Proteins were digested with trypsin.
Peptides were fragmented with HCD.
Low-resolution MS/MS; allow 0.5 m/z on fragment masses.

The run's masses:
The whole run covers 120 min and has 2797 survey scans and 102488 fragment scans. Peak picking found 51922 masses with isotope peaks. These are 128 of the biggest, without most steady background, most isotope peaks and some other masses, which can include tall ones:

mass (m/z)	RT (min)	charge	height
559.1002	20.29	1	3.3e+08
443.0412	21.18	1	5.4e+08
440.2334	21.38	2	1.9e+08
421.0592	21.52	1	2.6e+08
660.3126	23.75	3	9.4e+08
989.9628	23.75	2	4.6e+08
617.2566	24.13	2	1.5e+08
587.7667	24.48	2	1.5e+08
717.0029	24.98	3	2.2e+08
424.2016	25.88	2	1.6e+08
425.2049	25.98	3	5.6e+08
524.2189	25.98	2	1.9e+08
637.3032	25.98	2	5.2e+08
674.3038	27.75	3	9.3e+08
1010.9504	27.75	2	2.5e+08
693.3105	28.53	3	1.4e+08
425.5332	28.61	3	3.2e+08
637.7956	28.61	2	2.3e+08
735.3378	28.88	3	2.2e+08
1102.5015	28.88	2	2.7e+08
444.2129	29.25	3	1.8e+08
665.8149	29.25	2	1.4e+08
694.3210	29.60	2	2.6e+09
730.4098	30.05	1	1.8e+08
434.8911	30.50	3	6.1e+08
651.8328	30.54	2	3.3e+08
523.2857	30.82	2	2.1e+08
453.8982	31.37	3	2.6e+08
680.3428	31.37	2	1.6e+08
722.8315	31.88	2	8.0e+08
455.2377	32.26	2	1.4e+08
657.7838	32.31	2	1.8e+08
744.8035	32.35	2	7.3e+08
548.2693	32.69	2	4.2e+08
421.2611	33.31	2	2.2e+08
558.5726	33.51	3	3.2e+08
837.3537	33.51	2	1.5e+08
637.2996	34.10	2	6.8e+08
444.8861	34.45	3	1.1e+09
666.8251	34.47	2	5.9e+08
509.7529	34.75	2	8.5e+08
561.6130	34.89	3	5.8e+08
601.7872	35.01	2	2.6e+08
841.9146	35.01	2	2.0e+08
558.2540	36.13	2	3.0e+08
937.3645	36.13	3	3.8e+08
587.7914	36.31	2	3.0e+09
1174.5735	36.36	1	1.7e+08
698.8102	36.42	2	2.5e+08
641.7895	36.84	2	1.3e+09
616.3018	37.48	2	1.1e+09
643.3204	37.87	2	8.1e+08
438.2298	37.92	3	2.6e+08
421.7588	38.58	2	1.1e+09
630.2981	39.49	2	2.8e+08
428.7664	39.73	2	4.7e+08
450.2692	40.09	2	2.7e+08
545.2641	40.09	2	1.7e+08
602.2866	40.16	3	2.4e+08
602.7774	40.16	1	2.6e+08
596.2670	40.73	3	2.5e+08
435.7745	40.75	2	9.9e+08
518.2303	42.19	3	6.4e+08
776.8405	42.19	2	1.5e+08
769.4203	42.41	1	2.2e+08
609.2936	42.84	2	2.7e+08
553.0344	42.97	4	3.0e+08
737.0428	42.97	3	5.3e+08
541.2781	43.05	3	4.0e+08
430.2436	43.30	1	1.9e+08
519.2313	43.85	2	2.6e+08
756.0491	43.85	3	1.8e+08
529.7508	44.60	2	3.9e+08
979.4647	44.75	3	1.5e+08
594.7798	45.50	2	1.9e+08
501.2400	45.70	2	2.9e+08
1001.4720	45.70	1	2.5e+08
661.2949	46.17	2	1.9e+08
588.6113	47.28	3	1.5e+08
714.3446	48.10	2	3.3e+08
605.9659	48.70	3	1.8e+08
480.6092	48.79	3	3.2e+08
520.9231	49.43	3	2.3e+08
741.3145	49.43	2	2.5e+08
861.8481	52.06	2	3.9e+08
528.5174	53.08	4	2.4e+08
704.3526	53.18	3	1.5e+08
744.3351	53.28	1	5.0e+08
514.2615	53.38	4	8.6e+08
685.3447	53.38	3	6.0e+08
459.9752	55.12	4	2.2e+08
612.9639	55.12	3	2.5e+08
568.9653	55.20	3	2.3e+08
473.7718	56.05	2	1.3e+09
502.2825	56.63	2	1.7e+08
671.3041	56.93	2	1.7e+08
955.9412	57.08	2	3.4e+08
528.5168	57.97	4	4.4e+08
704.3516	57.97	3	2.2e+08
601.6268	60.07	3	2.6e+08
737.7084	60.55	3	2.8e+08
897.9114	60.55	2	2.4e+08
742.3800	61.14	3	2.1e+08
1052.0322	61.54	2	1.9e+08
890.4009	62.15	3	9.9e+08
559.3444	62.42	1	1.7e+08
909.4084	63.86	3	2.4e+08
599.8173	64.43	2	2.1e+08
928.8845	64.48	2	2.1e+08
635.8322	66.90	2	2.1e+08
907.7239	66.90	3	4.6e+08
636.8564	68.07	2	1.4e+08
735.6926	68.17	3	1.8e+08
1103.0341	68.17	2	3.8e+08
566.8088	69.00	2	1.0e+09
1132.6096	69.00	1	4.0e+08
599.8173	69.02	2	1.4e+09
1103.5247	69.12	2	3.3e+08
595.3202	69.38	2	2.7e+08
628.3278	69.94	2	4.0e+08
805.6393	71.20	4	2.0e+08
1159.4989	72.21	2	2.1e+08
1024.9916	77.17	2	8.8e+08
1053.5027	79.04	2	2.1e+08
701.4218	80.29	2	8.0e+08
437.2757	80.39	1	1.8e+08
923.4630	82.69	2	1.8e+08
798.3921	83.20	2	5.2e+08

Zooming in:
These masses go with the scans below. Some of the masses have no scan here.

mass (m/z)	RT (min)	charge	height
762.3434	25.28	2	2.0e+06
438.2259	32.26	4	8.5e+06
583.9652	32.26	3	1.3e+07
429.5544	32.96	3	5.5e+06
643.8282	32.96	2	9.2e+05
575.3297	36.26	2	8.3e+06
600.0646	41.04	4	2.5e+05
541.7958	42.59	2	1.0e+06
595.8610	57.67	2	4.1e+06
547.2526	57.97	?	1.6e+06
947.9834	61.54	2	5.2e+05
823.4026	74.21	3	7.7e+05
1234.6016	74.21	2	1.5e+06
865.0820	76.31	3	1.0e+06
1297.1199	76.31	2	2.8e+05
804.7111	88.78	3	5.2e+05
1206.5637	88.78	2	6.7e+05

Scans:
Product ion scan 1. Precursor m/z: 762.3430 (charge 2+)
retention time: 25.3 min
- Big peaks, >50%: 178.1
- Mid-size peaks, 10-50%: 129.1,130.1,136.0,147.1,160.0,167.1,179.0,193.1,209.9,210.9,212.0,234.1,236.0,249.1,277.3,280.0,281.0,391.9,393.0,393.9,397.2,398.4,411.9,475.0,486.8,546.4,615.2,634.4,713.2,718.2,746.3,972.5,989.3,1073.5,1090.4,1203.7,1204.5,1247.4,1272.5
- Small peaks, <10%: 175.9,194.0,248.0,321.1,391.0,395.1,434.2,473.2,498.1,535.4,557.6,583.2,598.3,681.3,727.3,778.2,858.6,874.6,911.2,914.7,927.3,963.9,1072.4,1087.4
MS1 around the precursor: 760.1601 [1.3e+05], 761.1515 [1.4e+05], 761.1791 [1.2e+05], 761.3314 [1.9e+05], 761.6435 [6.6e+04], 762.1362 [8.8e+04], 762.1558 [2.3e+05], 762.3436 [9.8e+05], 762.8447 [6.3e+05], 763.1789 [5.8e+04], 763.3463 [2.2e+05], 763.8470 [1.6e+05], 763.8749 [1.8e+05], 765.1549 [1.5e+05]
Labelled peaks:
  129.1 y(1)-H2O+
  147.1 y(1)+
  234.1 y(2)+
  249.1 a(2)+
  321.1 y(3)+
  434.2 y(4)+
  535.4 y(5)+
  681.3 y(11)++
  718.2 a(5)+
  746.3 b(5)+
  778.2 y(7)+
  972.5 y(8)+
  989.3 b(7)+
  1072.4 b(8)-H2O+
  1087.4 y(9)+
  1090.4 b(8)+
  1247.4 y(10)+
  1272.5 b(10)-H2O+
Suggested sequence: YIC[+57.0215]DH[+57.0215]QDTLSSK
Confidence in the match: more likely than not, 75%
Not ruled out: none found

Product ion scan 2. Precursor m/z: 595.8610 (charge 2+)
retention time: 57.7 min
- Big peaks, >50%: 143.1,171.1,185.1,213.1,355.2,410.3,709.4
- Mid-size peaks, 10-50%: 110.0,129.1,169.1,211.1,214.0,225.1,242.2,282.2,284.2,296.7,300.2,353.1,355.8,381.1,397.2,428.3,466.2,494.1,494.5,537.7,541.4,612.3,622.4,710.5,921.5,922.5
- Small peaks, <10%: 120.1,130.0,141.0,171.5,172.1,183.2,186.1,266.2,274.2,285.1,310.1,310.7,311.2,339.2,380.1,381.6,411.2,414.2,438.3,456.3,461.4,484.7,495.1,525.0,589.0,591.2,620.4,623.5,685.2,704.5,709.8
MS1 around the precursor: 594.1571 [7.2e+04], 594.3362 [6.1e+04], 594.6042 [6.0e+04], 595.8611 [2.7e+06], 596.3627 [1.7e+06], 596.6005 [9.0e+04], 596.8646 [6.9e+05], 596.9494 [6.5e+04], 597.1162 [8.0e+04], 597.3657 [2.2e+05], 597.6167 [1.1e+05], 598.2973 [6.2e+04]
Labelled peaks:
  143.1 a(2)+
  171.1 b(2)+
  185.1 y(2)-H2O+
  242.2 a(3)+
  282.2 y(3)-H2O+
  300.2 y(3)+
  339.2 a(4)+
  355.2 y(7)++
  410.3 y(4)-H2O+
  411.2 y(4)-H2O+ iso1
  428.3 y(4)+
  461.4 y(9)++
  541.4 y(5)+
  612.3 y(6)+
  622.4 a(7)+
  709.4 y(7)+
  921.5 y(9)+
Suggested sequence: AVVPDPALKPLA
Confidence in the match: almost certain, 99%
Not ruled out: none found

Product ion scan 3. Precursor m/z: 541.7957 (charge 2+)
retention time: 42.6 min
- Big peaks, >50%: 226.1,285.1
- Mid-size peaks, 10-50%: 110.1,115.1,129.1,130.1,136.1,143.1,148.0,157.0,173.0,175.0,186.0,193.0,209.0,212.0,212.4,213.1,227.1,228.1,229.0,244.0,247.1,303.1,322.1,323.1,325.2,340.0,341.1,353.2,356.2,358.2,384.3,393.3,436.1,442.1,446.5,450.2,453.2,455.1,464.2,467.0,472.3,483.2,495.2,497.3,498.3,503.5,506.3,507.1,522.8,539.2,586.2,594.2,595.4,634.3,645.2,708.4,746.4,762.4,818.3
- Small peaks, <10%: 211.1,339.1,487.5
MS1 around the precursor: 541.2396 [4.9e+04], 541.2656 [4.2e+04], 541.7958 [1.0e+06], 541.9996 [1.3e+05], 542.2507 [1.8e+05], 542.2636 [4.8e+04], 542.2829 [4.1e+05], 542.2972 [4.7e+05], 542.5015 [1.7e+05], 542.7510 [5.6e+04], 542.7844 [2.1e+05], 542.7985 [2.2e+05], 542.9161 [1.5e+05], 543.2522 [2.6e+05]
Labelled peaks:
  129.1 a(2)+
  148.0 y(1)+
  157.0 b(2)+
  247.1 y(2)+
  285.1 b(3)+
  356.2 a(4)+
  358.2 y(3)-NH3+
  384.3 b(4)+
  472.3 y(4)+
  497.3 b(5)+
  586.2 y(5)+
  708.4 b(7)+
Suggested sequence: VGQVLNPQVE
Confidence in the match: almost certain, 99%
Not ruled out: none found

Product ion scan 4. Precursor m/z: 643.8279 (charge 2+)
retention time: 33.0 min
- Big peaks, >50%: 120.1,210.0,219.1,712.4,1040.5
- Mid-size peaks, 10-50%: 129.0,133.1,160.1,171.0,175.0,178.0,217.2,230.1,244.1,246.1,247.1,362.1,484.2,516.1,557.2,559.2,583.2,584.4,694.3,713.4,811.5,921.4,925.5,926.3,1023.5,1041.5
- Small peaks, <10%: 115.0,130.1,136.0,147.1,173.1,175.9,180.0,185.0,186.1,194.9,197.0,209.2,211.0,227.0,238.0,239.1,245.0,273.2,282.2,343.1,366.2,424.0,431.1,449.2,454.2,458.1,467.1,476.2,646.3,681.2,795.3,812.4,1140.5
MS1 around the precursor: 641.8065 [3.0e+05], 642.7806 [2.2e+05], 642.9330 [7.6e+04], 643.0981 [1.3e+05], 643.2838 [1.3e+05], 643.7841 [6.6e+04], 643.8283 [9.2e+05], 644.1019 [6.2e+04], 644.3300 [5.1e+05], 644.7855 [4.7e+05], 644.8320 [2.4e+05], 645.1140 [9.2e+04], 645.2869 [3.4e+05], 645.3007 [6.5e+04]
Labelled peaks:
  175.0 y(1)+
  219.1 a(2)+
  246.1 y(2)+
  247.1 b(2)+
  362.1 b(3)+
  454.2 y(8)-H2O++
  458.1 b(4)-H2O+
  476.2 b(4)+
  484.2 y(4)+
  583.2 y(5)+
  584.4 y(5)+ iso1
  712.4 y(6)+
  713.4 y(6)+ iso1
  811.5 y(7)+
  812.4 y(7)+ iso1
  925.5 y(8)+
  1023.5 b(9)-H2O+ or y(9)-NH3+
  1040.5 y(9)+
Suggested sequence: FVDNVEVHTAR
Confidence in the match: almost certain, 99%
Not ruled out: none found

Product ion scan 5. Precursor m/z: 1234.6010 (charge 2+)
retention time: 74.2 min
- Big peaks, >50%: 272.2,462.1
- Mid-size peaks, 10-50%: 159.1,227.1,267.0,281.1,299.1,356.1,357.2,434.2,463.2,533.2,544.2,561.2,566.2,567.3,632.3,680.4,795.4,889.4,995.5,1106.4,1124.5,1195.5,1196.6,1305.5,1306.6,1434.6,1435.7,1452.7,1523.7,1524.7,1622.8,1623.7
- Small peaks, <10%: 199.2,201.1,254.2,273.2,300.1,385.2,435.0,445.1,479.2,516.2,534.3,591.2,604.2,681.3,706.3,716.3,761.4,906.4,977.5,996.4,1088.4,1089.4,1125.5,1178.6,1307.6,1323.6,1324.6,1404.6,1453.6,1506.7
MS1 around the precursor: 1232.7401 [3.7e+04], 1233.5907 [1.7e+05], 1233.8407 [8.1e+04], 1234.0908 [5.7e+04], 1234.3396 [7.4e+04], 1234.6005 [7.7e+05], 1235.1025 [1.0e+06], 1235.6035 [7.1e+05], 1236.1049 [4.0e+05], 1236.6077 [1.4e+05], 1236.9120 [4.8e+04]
Labelled peaks:
  159.1 b(2)+
  201.1 y(2)-H2O+
  254.2 b(3)-H2O+
  272.2 b(3)+
  356.1 y(3)+
  385.2 b(4)+
  566.2 y(5)+
  567.3 y(5)+ iso1
  680.4 y(6)+
  681.3 y(6)+ iso1
  795.4 y(7)+
  977.5 y(9)-H2O+
  995.5 y(9)+
  996.4 y(9)+ iso1
  1124.5 y(10)+
  1125.5 y(10)+ iso1
  1178.6 y(11)-NH3+
  1195.5 y(11)+
  1196.6 y(11)+ iso1
  1305.5 y(12)-H2O+
  1306.6 y(12)-NH3+
  1307.6 y(12)-NH3+ iso1
  1323.6 y(12)+
  1324.6 y(12)+ iso1
  1434.6 y(13)-H2O+
  1452.7 y(13)+
  1453.6 y(13)+ iso1
  1506.7 y(14)-NH3+
  1523.7 y(14)+
  1524.7 y(14)+ iso1
  1622.8 y(15)+
  1623.7 y(15)+ iso1
Suggested sequence: TGLIPSNYVAEQAESIDNPLHEA
Confidence in the match: almost certain, 99%
Not ruled out: none found

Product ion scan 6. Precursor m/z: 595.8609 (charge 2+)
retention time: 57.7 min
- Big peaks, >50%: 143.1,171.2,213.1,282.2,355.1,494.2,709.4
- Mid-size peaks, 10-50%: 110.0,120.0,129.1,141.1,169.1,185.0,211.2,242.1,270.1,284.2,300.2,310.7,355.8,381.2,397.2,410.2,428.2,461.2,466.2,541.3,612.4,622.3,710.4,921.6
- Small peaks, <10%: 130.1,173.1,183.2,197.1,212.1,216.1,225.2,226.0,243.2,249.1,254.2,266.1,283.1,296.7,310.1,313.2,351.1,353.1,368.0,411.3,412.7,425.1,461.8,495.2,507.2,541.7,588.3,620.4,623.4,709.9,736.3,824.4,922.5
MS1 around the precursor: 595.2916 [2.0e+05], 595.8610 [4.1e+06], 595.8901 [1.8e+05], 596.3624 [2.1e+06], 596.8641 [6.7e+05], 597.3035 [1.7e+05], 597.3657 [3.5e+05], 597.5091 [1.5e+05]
Same precursor as scan 2 and at about the same time. Recurring here: that scan's y(3)+, y(4)+, y(5)+, y(6)+, y(7)+, y(7)++, y(9)+ and y(9)++.
Labelled peaks:
  143.1 a(2)+
  171.2 b(2)+
  242.1 a(3)+
  270.1 b(3)+
  282.2 y(3)-H2O+
  300.2 y(3)+
  355.1 y(7)++
  410.2 y(4)-H2O+
  412.7 y(8)++
  428.2 y(4)+
  461.2 y(9)++
  541.3 y(5)+
  612.4 y(6)+
  622.3 a(7)+
  709.4 y(7)+
  824.4 y(8)+
  921.6 y(9)+
  922.5 y(9)+ iso1
Suggested sequence: AVVPDPALKPLA
Confidence in the match: almost certain, 99%
Not ruled out: none found

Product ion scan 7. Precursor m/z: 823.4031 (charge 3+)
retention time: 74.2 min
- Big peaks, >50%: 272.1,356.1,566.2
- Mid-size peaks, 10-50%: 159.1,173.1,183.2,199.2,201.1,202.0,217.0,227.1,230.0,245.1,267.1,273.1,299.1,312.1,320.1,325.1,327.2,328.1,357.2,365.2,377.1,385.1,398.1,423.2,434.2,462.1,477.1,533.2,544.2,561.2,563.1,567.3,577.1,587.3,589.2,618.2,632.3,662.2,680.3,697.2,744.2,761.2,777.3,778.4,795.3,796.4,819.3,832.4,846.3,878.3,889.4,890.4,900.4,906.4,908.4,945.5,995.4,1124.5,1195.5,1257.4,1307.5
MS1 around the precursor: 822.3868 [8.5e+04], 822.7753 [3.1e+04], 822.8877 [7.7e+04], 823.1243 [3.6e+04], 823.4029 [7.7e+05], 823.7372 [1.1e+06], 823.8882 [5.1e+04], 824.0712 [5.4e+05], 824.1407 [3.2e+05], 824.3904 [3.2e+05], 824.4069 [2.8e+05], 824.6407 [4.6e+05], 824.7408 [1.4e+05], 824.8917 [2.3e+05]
The same neutral mass as scan 5, in a different charge state and at about the same time. Recurring here: that scan's b(4)+, y(3)+, y(5)+, y(6)+, y(7)+, y(9)+, y(10)+ and y(11)+.
Labelled peaks:
  159.1 b(2)+
  201.1 y(2)-H2O+
  272.1 b(3)+
  356.1 y(3)+
  385.1 b(4)+
  398.1 y(7)++
  566.2 y(5)+
  567.3 y(5)+ iso1
  662.2 y(12)++ or y(6)-H2O+
  680.3 y(6)+
  777.3 y(7)-H2O+
  795.3 y(7)+
  846.3 b(8)+
  890.4 y(8)-H2O+
  908.4 y(8)+
  945.5 b(9)+
  995.4 y(9)+
  1124.5 y(10)+
  1195.5 y(11)+
Suggested sequence: TGLIPSNYVAEQAESIDNPLHEA
Confidence in the match: almost certain, 99%
Not ruled out: none found

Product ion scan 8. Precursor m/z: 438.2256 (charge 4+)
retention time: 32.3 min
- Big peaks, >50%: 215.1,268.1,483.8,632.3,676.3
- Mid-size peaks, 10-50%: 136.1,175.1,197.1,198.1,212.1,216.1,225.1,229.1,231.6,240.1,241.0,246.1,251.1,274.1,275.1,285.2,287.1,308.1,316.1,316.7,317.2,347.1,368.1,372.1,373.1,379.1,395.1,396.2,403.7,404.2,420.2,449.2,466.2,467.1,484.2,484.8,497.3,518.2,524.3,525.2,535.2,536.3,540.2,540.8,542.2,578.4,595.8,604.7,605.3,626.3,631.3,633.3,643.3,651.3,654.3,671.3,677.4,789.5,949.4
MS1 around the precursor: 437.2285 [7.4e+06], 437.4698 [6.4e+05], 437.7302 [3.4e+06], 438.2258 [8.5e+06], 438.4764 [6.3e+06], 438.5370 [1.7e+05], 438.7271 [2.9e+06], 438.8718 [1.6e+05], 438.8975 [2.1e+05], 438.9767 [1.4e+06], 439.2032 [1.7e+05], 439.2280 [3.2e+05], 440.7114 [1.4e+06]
Labelled peaks:
  136.1 imm Y
  175.1 y(1)+
  268.1 b(2)-NH3+
  285.2 b(2)+
  396.2 b(3)-NH3+
  403.7 y(6)++ or y(9)+++
  449.2 y(3)-NH3+
  466.2 y(3)+
  467.1 y(3)+ iso1
  483.8 y(7)++
  524.3 b(4)-H2O+
  540.2 y(8)++
  542.2 b(4)+
  604.7 y(9)++
  643.3 b(10)++ or a(5)+
  654.3 b(5)-NH3+
  671.3 b(5)+
Suggested sequence: QRQEELC[+57.0215]LARQYR
Confidence in the match: almost certain, 99%
Not ruled out: none found

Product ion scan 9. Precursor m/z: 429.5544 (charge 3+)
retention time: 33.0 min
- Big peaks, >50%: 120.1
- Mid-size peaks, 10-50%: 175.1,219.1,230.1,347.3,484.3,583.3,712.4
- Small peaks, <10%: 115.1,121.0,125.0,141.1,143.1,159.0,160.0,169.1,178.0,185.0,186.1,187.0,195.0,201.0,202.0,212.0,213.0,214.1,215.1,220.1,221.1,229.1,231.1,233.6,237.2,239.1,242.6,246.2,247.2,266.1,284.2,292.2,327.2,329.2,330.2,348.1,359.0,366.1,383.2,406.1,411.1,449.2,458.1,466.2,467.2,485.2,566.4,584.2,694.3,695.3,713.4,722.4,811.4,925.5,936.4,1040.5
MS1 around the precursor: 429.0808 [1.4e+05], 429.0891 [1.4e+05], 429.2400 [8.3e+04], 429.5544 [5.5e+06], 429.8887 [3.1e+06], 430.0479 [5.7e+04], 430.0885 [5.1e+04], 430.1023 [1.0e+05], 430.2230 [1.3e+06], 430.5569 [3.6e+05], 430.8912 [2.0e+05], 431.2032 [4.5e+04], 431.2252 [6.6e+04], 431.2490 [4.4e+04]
Same neutral mass as scan 4, in a different charge state and at about the same time. Recurring here: that scan's y(1)+, y(2)+, y(4)+, y(5)+, y(6)+, y(7)+, y(8)+ and y(9)+.
Labelled peaks:
  120.1 imm F
  175.1 y(1)+
  219.1 a(2)+
  242.6 y(4)++
  246.2 y(2)+
  292.2 y(5)++
  329.2 y(3)-H2O+
  347.3 y(3)+
  406.1 y(7)++
  466.2 y(4)-H2O+
  484.3 y(4)+
  485.2 y(4)+ iso1
  583.3 y(5)+
  584.2 y(5)+ iso1
  694.3 y(6)-H2O+
  712.4 y(6)+
  713.4 y(6)+ iso1
  811.4 y(7)+
  925.5 y(8)+
  1040.5 y(9)+
Suggested sequence: FVDNVEVHTAR
Confidence in the match: almost certain, 99%
Not ruled out: none found

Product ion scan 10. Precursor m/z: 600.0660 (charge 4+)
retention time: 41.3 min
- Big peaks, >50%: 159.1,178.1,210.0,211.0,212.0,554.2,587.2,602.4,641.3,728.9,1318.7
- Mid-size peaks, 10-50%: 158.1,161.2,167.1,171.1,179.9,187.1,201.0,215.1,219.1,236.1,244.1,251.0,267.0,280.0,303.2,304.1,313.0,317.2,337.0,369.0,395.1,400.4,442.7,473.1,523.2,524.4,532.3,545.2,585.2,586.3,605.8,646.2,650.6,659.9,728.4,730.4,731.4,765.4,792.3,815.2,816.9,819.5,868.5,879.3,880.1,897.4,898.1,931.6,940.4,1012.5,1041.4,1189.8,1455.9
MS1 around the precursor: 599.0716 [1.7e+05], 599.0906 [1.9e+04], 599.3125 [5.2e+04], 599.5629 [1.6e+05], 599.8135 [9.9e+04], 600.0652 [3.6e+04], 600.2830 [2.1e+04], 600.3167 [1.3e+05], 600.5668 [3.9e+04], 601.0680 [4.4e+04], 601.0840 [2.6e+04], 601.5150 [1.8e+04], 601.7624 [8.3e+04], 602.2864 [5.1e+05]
Labelled peaks:
  158.1 y(1)-NH3+
  244.1 b(3)+
  303.2 y(3)+
  400.4 y(4)+
  554.2 y(6)+
  586.3 y(18)+++
  587.2 y(12)++
  641.3 b(6)+
  728.4 b(7)+
  792.3 y(16)++
  819.5 y(8)+
  879.3 y(18)++
Suggested sequence: SGVLFHSSPALQPAADHKPGPGAR
Confidence in the match: highly likely, 90%
Not ruled out: none found

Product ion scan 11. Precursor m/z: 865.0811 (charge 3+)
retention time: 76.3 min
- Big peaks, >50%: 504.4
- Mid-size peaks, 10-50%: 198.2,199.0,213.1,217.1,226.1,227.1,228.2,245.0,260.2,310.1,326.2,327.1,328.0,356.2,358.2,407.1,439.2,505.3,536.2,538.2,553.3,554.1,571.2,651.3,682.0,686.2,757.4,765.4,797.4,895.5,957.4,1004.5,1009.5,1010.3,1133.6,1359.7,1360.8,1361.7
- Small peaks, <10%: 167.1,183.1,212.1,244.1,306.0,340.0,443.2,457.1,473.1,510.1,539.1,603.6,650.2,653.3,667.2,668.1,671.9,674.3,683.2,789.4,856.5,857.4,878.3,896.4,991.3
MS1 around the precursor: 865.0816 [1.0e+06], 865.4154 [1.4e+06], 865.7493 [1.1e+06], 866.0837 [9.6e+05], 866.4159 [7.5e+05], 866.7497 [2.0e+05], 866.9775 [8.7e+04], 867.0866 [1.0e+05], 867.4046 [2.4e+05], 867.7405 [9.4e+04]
Labelled peaks:
  217.1 a(2)+
  245.0 b(2)+
  260.2 y(2)+
  407.1 y(3)+
  439.2 b(4)-H2O+
  457.1 b(4)+
  504.4 y(4)+
  505.3 y(4)+ iso1
  536.2 b(5)-H2O+
  667.2 b(6)+
  789.4 y(7)+
  895.5 b(8)+
  896.4 b(8)+ iso1
  991.3 b(9)-H2O+
  1004.5 y(9)+
  1009.5 b(9)+
  1010.3 b(9)+ iso1
  1133.6 y(10)+
  1359.7 y(12)+
Suggested sequence: EDPDPLDLNPQPEESQDAVPFLK
Confidence in the match: almost certain, 99%
Not ruled out: none found

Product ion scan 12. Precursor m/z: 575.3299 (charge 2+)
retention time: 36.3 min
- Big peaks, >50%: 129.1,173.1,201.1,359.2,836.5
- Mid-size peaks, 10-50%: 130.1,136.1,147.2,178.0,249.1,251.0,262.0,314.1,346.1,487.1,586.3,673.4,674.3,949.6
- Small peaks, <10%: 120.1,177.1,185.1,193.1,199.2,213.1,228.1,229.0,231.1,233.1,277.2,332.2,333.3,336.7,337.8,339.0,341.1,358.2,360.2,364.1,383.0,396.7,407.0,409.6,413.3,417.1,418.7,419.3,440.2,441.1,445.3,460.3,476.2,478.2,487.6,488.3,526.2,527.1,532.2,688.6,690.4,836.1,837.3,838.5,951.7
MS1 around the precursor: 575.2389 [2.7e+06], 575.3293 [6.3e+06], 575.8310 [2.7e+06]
Labelled peaks:
  129.1 y(1)-H2O+
  136.1 imm Y
  147.2 y(1)+
  173.1 a(2)+
  201.1 b(2)+
  262.0 y(2)+
  314.1 b(3)+
  341.1 y(3)-H2O+
  359.2 y(3)+
  360.2 y(3)+ iso1
  487.1 y(4)+
  586.3 y(5)+
  673.4 y(6)+
  674.3 y(6)+ iso1
  836.5 y(7)+
  837.3 y(7)+ iso1
  949.6 y(8)+
Suggested sequence: SLIYSVKPDK
Confidence in the match: almost certain, 99%
Not ruled out: none found

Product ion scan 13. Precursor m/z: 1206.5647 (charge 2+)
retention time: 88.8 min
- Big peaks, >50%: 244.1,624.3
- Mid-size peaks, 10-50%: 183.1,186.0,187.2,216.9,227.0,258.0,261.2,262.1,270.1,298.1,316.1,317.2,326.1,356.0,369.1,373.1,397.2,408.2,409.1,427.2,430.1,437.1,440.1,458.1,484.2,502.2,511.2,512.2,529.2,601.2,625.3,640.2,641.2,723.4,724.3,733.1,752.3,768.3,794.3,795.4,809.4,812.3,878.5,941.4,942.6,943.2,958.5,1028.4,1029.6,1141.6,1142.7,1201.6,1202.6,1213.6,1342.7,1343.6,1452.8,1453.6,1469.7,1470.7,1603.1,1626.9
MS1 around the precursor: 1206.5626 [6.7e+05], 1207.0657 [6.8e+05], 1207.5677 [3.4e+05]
Labelled peaks:
  183.1 b(2)-H2O+
  244.1 y(2)-NH3+
  261.2 y(2)+
  298.1 b(3)-H2O+
  316.1 b(3)+
  397.2 b(4)-H2O+
  408.2 y(3)+
  409.1 y(3)+ iso1
  511.2 b(5)-H2O+
  512.2 b(5)-NH3+
  529.2 b(5)+
  624.3 y(5)+
  625.3 y(5)+ iso1
  640.2 b(6)-H2O+
  641.2 b(6)-NH3+
  723.4 y(6)+
  794.3 y(7)+
  941.4 y(8)+
  1028.4 y(9)+
  1141.6 y(10)+
  1142.7 y(10)+ iso1
  1469.7 y(13)+
Suggested sequence: EADVNEEGVQEALSFAVSEFNK
Confidence in the match: almost certain, 99%
Not ruled out: none found

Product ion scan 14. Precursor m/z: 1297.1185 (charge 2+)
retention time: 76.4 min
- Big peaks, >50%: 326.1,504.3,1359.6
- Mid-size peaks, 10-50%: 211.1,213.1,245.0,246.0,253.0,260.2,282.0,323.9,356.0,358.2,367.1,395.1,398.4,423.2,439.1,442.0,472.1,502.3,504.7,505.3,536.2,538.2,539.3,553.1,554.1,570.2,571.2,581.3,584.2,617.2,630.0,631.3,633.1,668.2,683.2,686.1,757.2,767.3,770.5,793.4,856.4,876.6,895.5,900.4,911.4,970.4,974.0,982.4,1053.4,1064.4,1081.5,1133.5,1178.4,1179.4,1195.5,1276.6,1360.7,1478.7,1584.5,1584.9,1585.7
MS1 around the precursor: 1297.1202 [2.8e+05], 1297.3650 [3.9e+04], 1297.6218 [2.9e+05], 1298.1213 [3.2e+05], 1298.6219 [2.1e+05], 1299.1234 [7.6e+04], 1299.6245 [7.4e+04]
Same neutral mass as scan 11, at another charge and at about the same time. Shared peaks include that scan's b(2)+, b(8)+, y(2)+, y(4)+, y(10)+ and y(12)+.
Labelled peaks:
  245.0 b(2)+
  260.2 y(2)+
  323.9 b(3)-H2O+
  439.1 b(4)-H2O+
  504.3 y(4)+
  536.2 b(5)-H2O+
  554.1 b(5)+
  895.5 b(8)+
  900.4 y(8)-NH3+
  1133.5 y(10)+
  1359.6 y(12)+
  1360.7 y(12)+ iso1
  1584.9 y(14)+
  1585.7 y(14)+ iso1
Suggested sequence: EDPDPLDLNPQPEESQDAVPFLK
Confidence in the match: highly likely, 90%
Not ruled out: none found

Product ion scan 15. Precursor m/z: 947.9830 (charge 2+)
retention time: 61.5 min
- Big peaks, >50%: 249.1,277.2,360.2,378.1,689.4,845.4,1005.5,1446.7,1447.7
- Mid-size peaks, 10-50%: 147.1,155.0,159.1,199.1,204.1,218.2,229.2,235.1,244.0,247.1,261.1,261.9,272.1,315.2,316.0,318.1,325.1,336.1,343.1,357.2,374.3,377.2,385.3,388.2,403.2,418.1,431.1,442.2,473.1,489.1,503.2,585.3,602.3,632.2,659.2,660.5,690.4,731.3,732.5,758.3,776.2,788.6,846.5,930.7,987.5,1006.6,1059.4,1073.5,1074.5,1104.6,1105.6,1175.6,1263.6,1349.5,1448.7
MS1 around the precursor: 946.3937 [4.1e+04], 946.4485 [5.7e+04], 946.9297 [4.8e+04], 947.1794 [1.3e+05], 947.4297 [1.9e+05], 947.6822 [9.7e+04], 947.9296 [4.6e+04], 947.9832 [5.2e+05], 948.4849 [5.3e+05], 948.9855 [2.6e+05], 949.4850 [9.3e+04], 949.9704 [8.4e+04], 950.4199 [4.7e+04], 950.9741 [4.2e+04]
Labelled peaks:
  147.1 y(1)+
  204.1 y(2)+
  244.0 y(3)-NH3+
  249.1 a(2)+
  261.1 y(3)+
  277.2 b(2)+
  357.2 y(4)-NH3+
  360.2 b(3)-H2O+
  374.3 y(4)+
  378.1 b(3)+
  489.1 y(5)+
  503.2 y(10)++
  585.3 y(6)-NH3+
  602.3 y(6)+
  689.4 y(7)+
  690.4 y(7)+ iso1
  788.6 y(8)+
  845.4 y(9)+
  846.5 y(9)+ iso1
  987.5 y(10)-H2O+
  1005.5 y(10)+
  1006.6 y(10)+ iso1
  1104.6 y(11)+
  1105.6 y(11)+ iso1
  1175.6 y(12)+
  1349.5 y(14)+
  1446.7 y(15)+
  1447.7 y(15)+ iso1
Suggested sequence: IYTAPSSAVC[+57.0215]GVSLDIGGK
Confidence in the match: almost certain, 99%
Not ruled out: none found

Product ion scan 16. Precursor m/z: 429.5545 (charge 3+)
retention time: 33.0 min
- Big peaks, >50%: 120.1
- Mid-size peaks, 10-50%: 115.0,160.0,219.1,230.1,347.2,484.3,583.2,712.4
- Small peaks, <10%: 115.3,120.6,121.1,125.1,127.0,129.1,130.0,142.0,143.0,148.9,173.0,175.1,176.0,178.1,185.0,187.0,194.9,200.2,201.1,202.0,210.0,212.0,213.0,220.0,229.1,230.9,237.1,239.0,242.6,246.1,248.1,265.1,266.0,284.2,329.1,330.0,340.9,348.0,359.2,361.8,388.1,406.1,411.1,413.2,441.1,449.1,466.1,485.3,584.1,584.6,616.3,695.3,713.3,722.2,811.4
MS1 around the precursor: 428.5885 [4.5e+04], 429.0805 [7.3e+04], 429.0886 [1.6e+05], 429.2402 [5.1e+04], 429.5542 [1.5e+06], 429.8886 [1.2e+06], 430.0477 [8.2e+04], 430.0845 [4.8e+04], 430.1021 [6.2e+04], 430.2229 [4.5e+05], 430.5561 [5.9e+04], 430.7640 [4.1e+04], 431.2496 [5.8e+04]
Same precursor as scan 9 and at about the same time. Recurring here: that scan's y(1)+, y(2)+, y(3)+, y(4)+, y(5)+, y(6)+ and y(7)+.
Labelled peaks:
  120.1 imm F
  175.1 y(1)+
  219.1 a(2)+
  246.1 y(2)+
  329.1 y(3)-H2O+
  347.2 y(3)+
  484.3 y(4)+
  485.3 y(4)+ iso1
  583.2 y(5)+
  584.1 y(5)+ iso1
  712.4 y(6)+
  713.3 y(6)+ iso1
  811.4 y(7)+
Suggested sequence: FVDNVEVHTAR
Confidence in the match: almost certain, 99%
Not ruled out: none found

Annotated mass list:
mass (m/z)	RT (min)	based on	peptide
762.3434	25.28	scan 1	YIC[+57.0215]DH[+57.0215]QDTLSSK (uncertain)
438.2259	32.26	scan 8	QRQEELC[+57.0215]LARQYR
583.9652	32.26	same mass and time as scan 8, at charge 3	QRQEELC[+57.0215]LARQYR
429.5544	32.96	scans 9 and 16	FVDNVEVHTAR
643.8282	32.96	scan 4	FVDNVEVHTAR
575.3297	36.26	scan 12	SLIYSVKPDK
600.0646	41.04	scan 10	SGVLFHSSPALQPAADHKPGPGAR
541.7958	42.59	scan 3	VGQVLNPQVE
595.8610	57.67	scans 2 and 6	AVVPDPALKPLA
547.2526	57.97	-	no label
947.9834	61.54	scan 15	IYTAPSSAVC[+57.0215]GVSLDIGGK
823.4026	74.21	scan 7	TGLIPSNYVAEQAESIDNPLHEA
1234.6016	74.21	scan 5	TGLIPSNYVAEQAESIDNPLHEA
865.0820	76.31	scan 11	EDPDPLDLNPQPEESQDAVPFLK
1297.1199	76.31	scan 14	EDPDPLDLNPQPEESQDAVPFLK
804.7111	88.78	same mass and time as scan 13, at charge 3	EADVNEEGVQEALSFAVSEFNK
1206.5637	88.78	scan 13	EADVNEEGVQEALSFAVSEFNK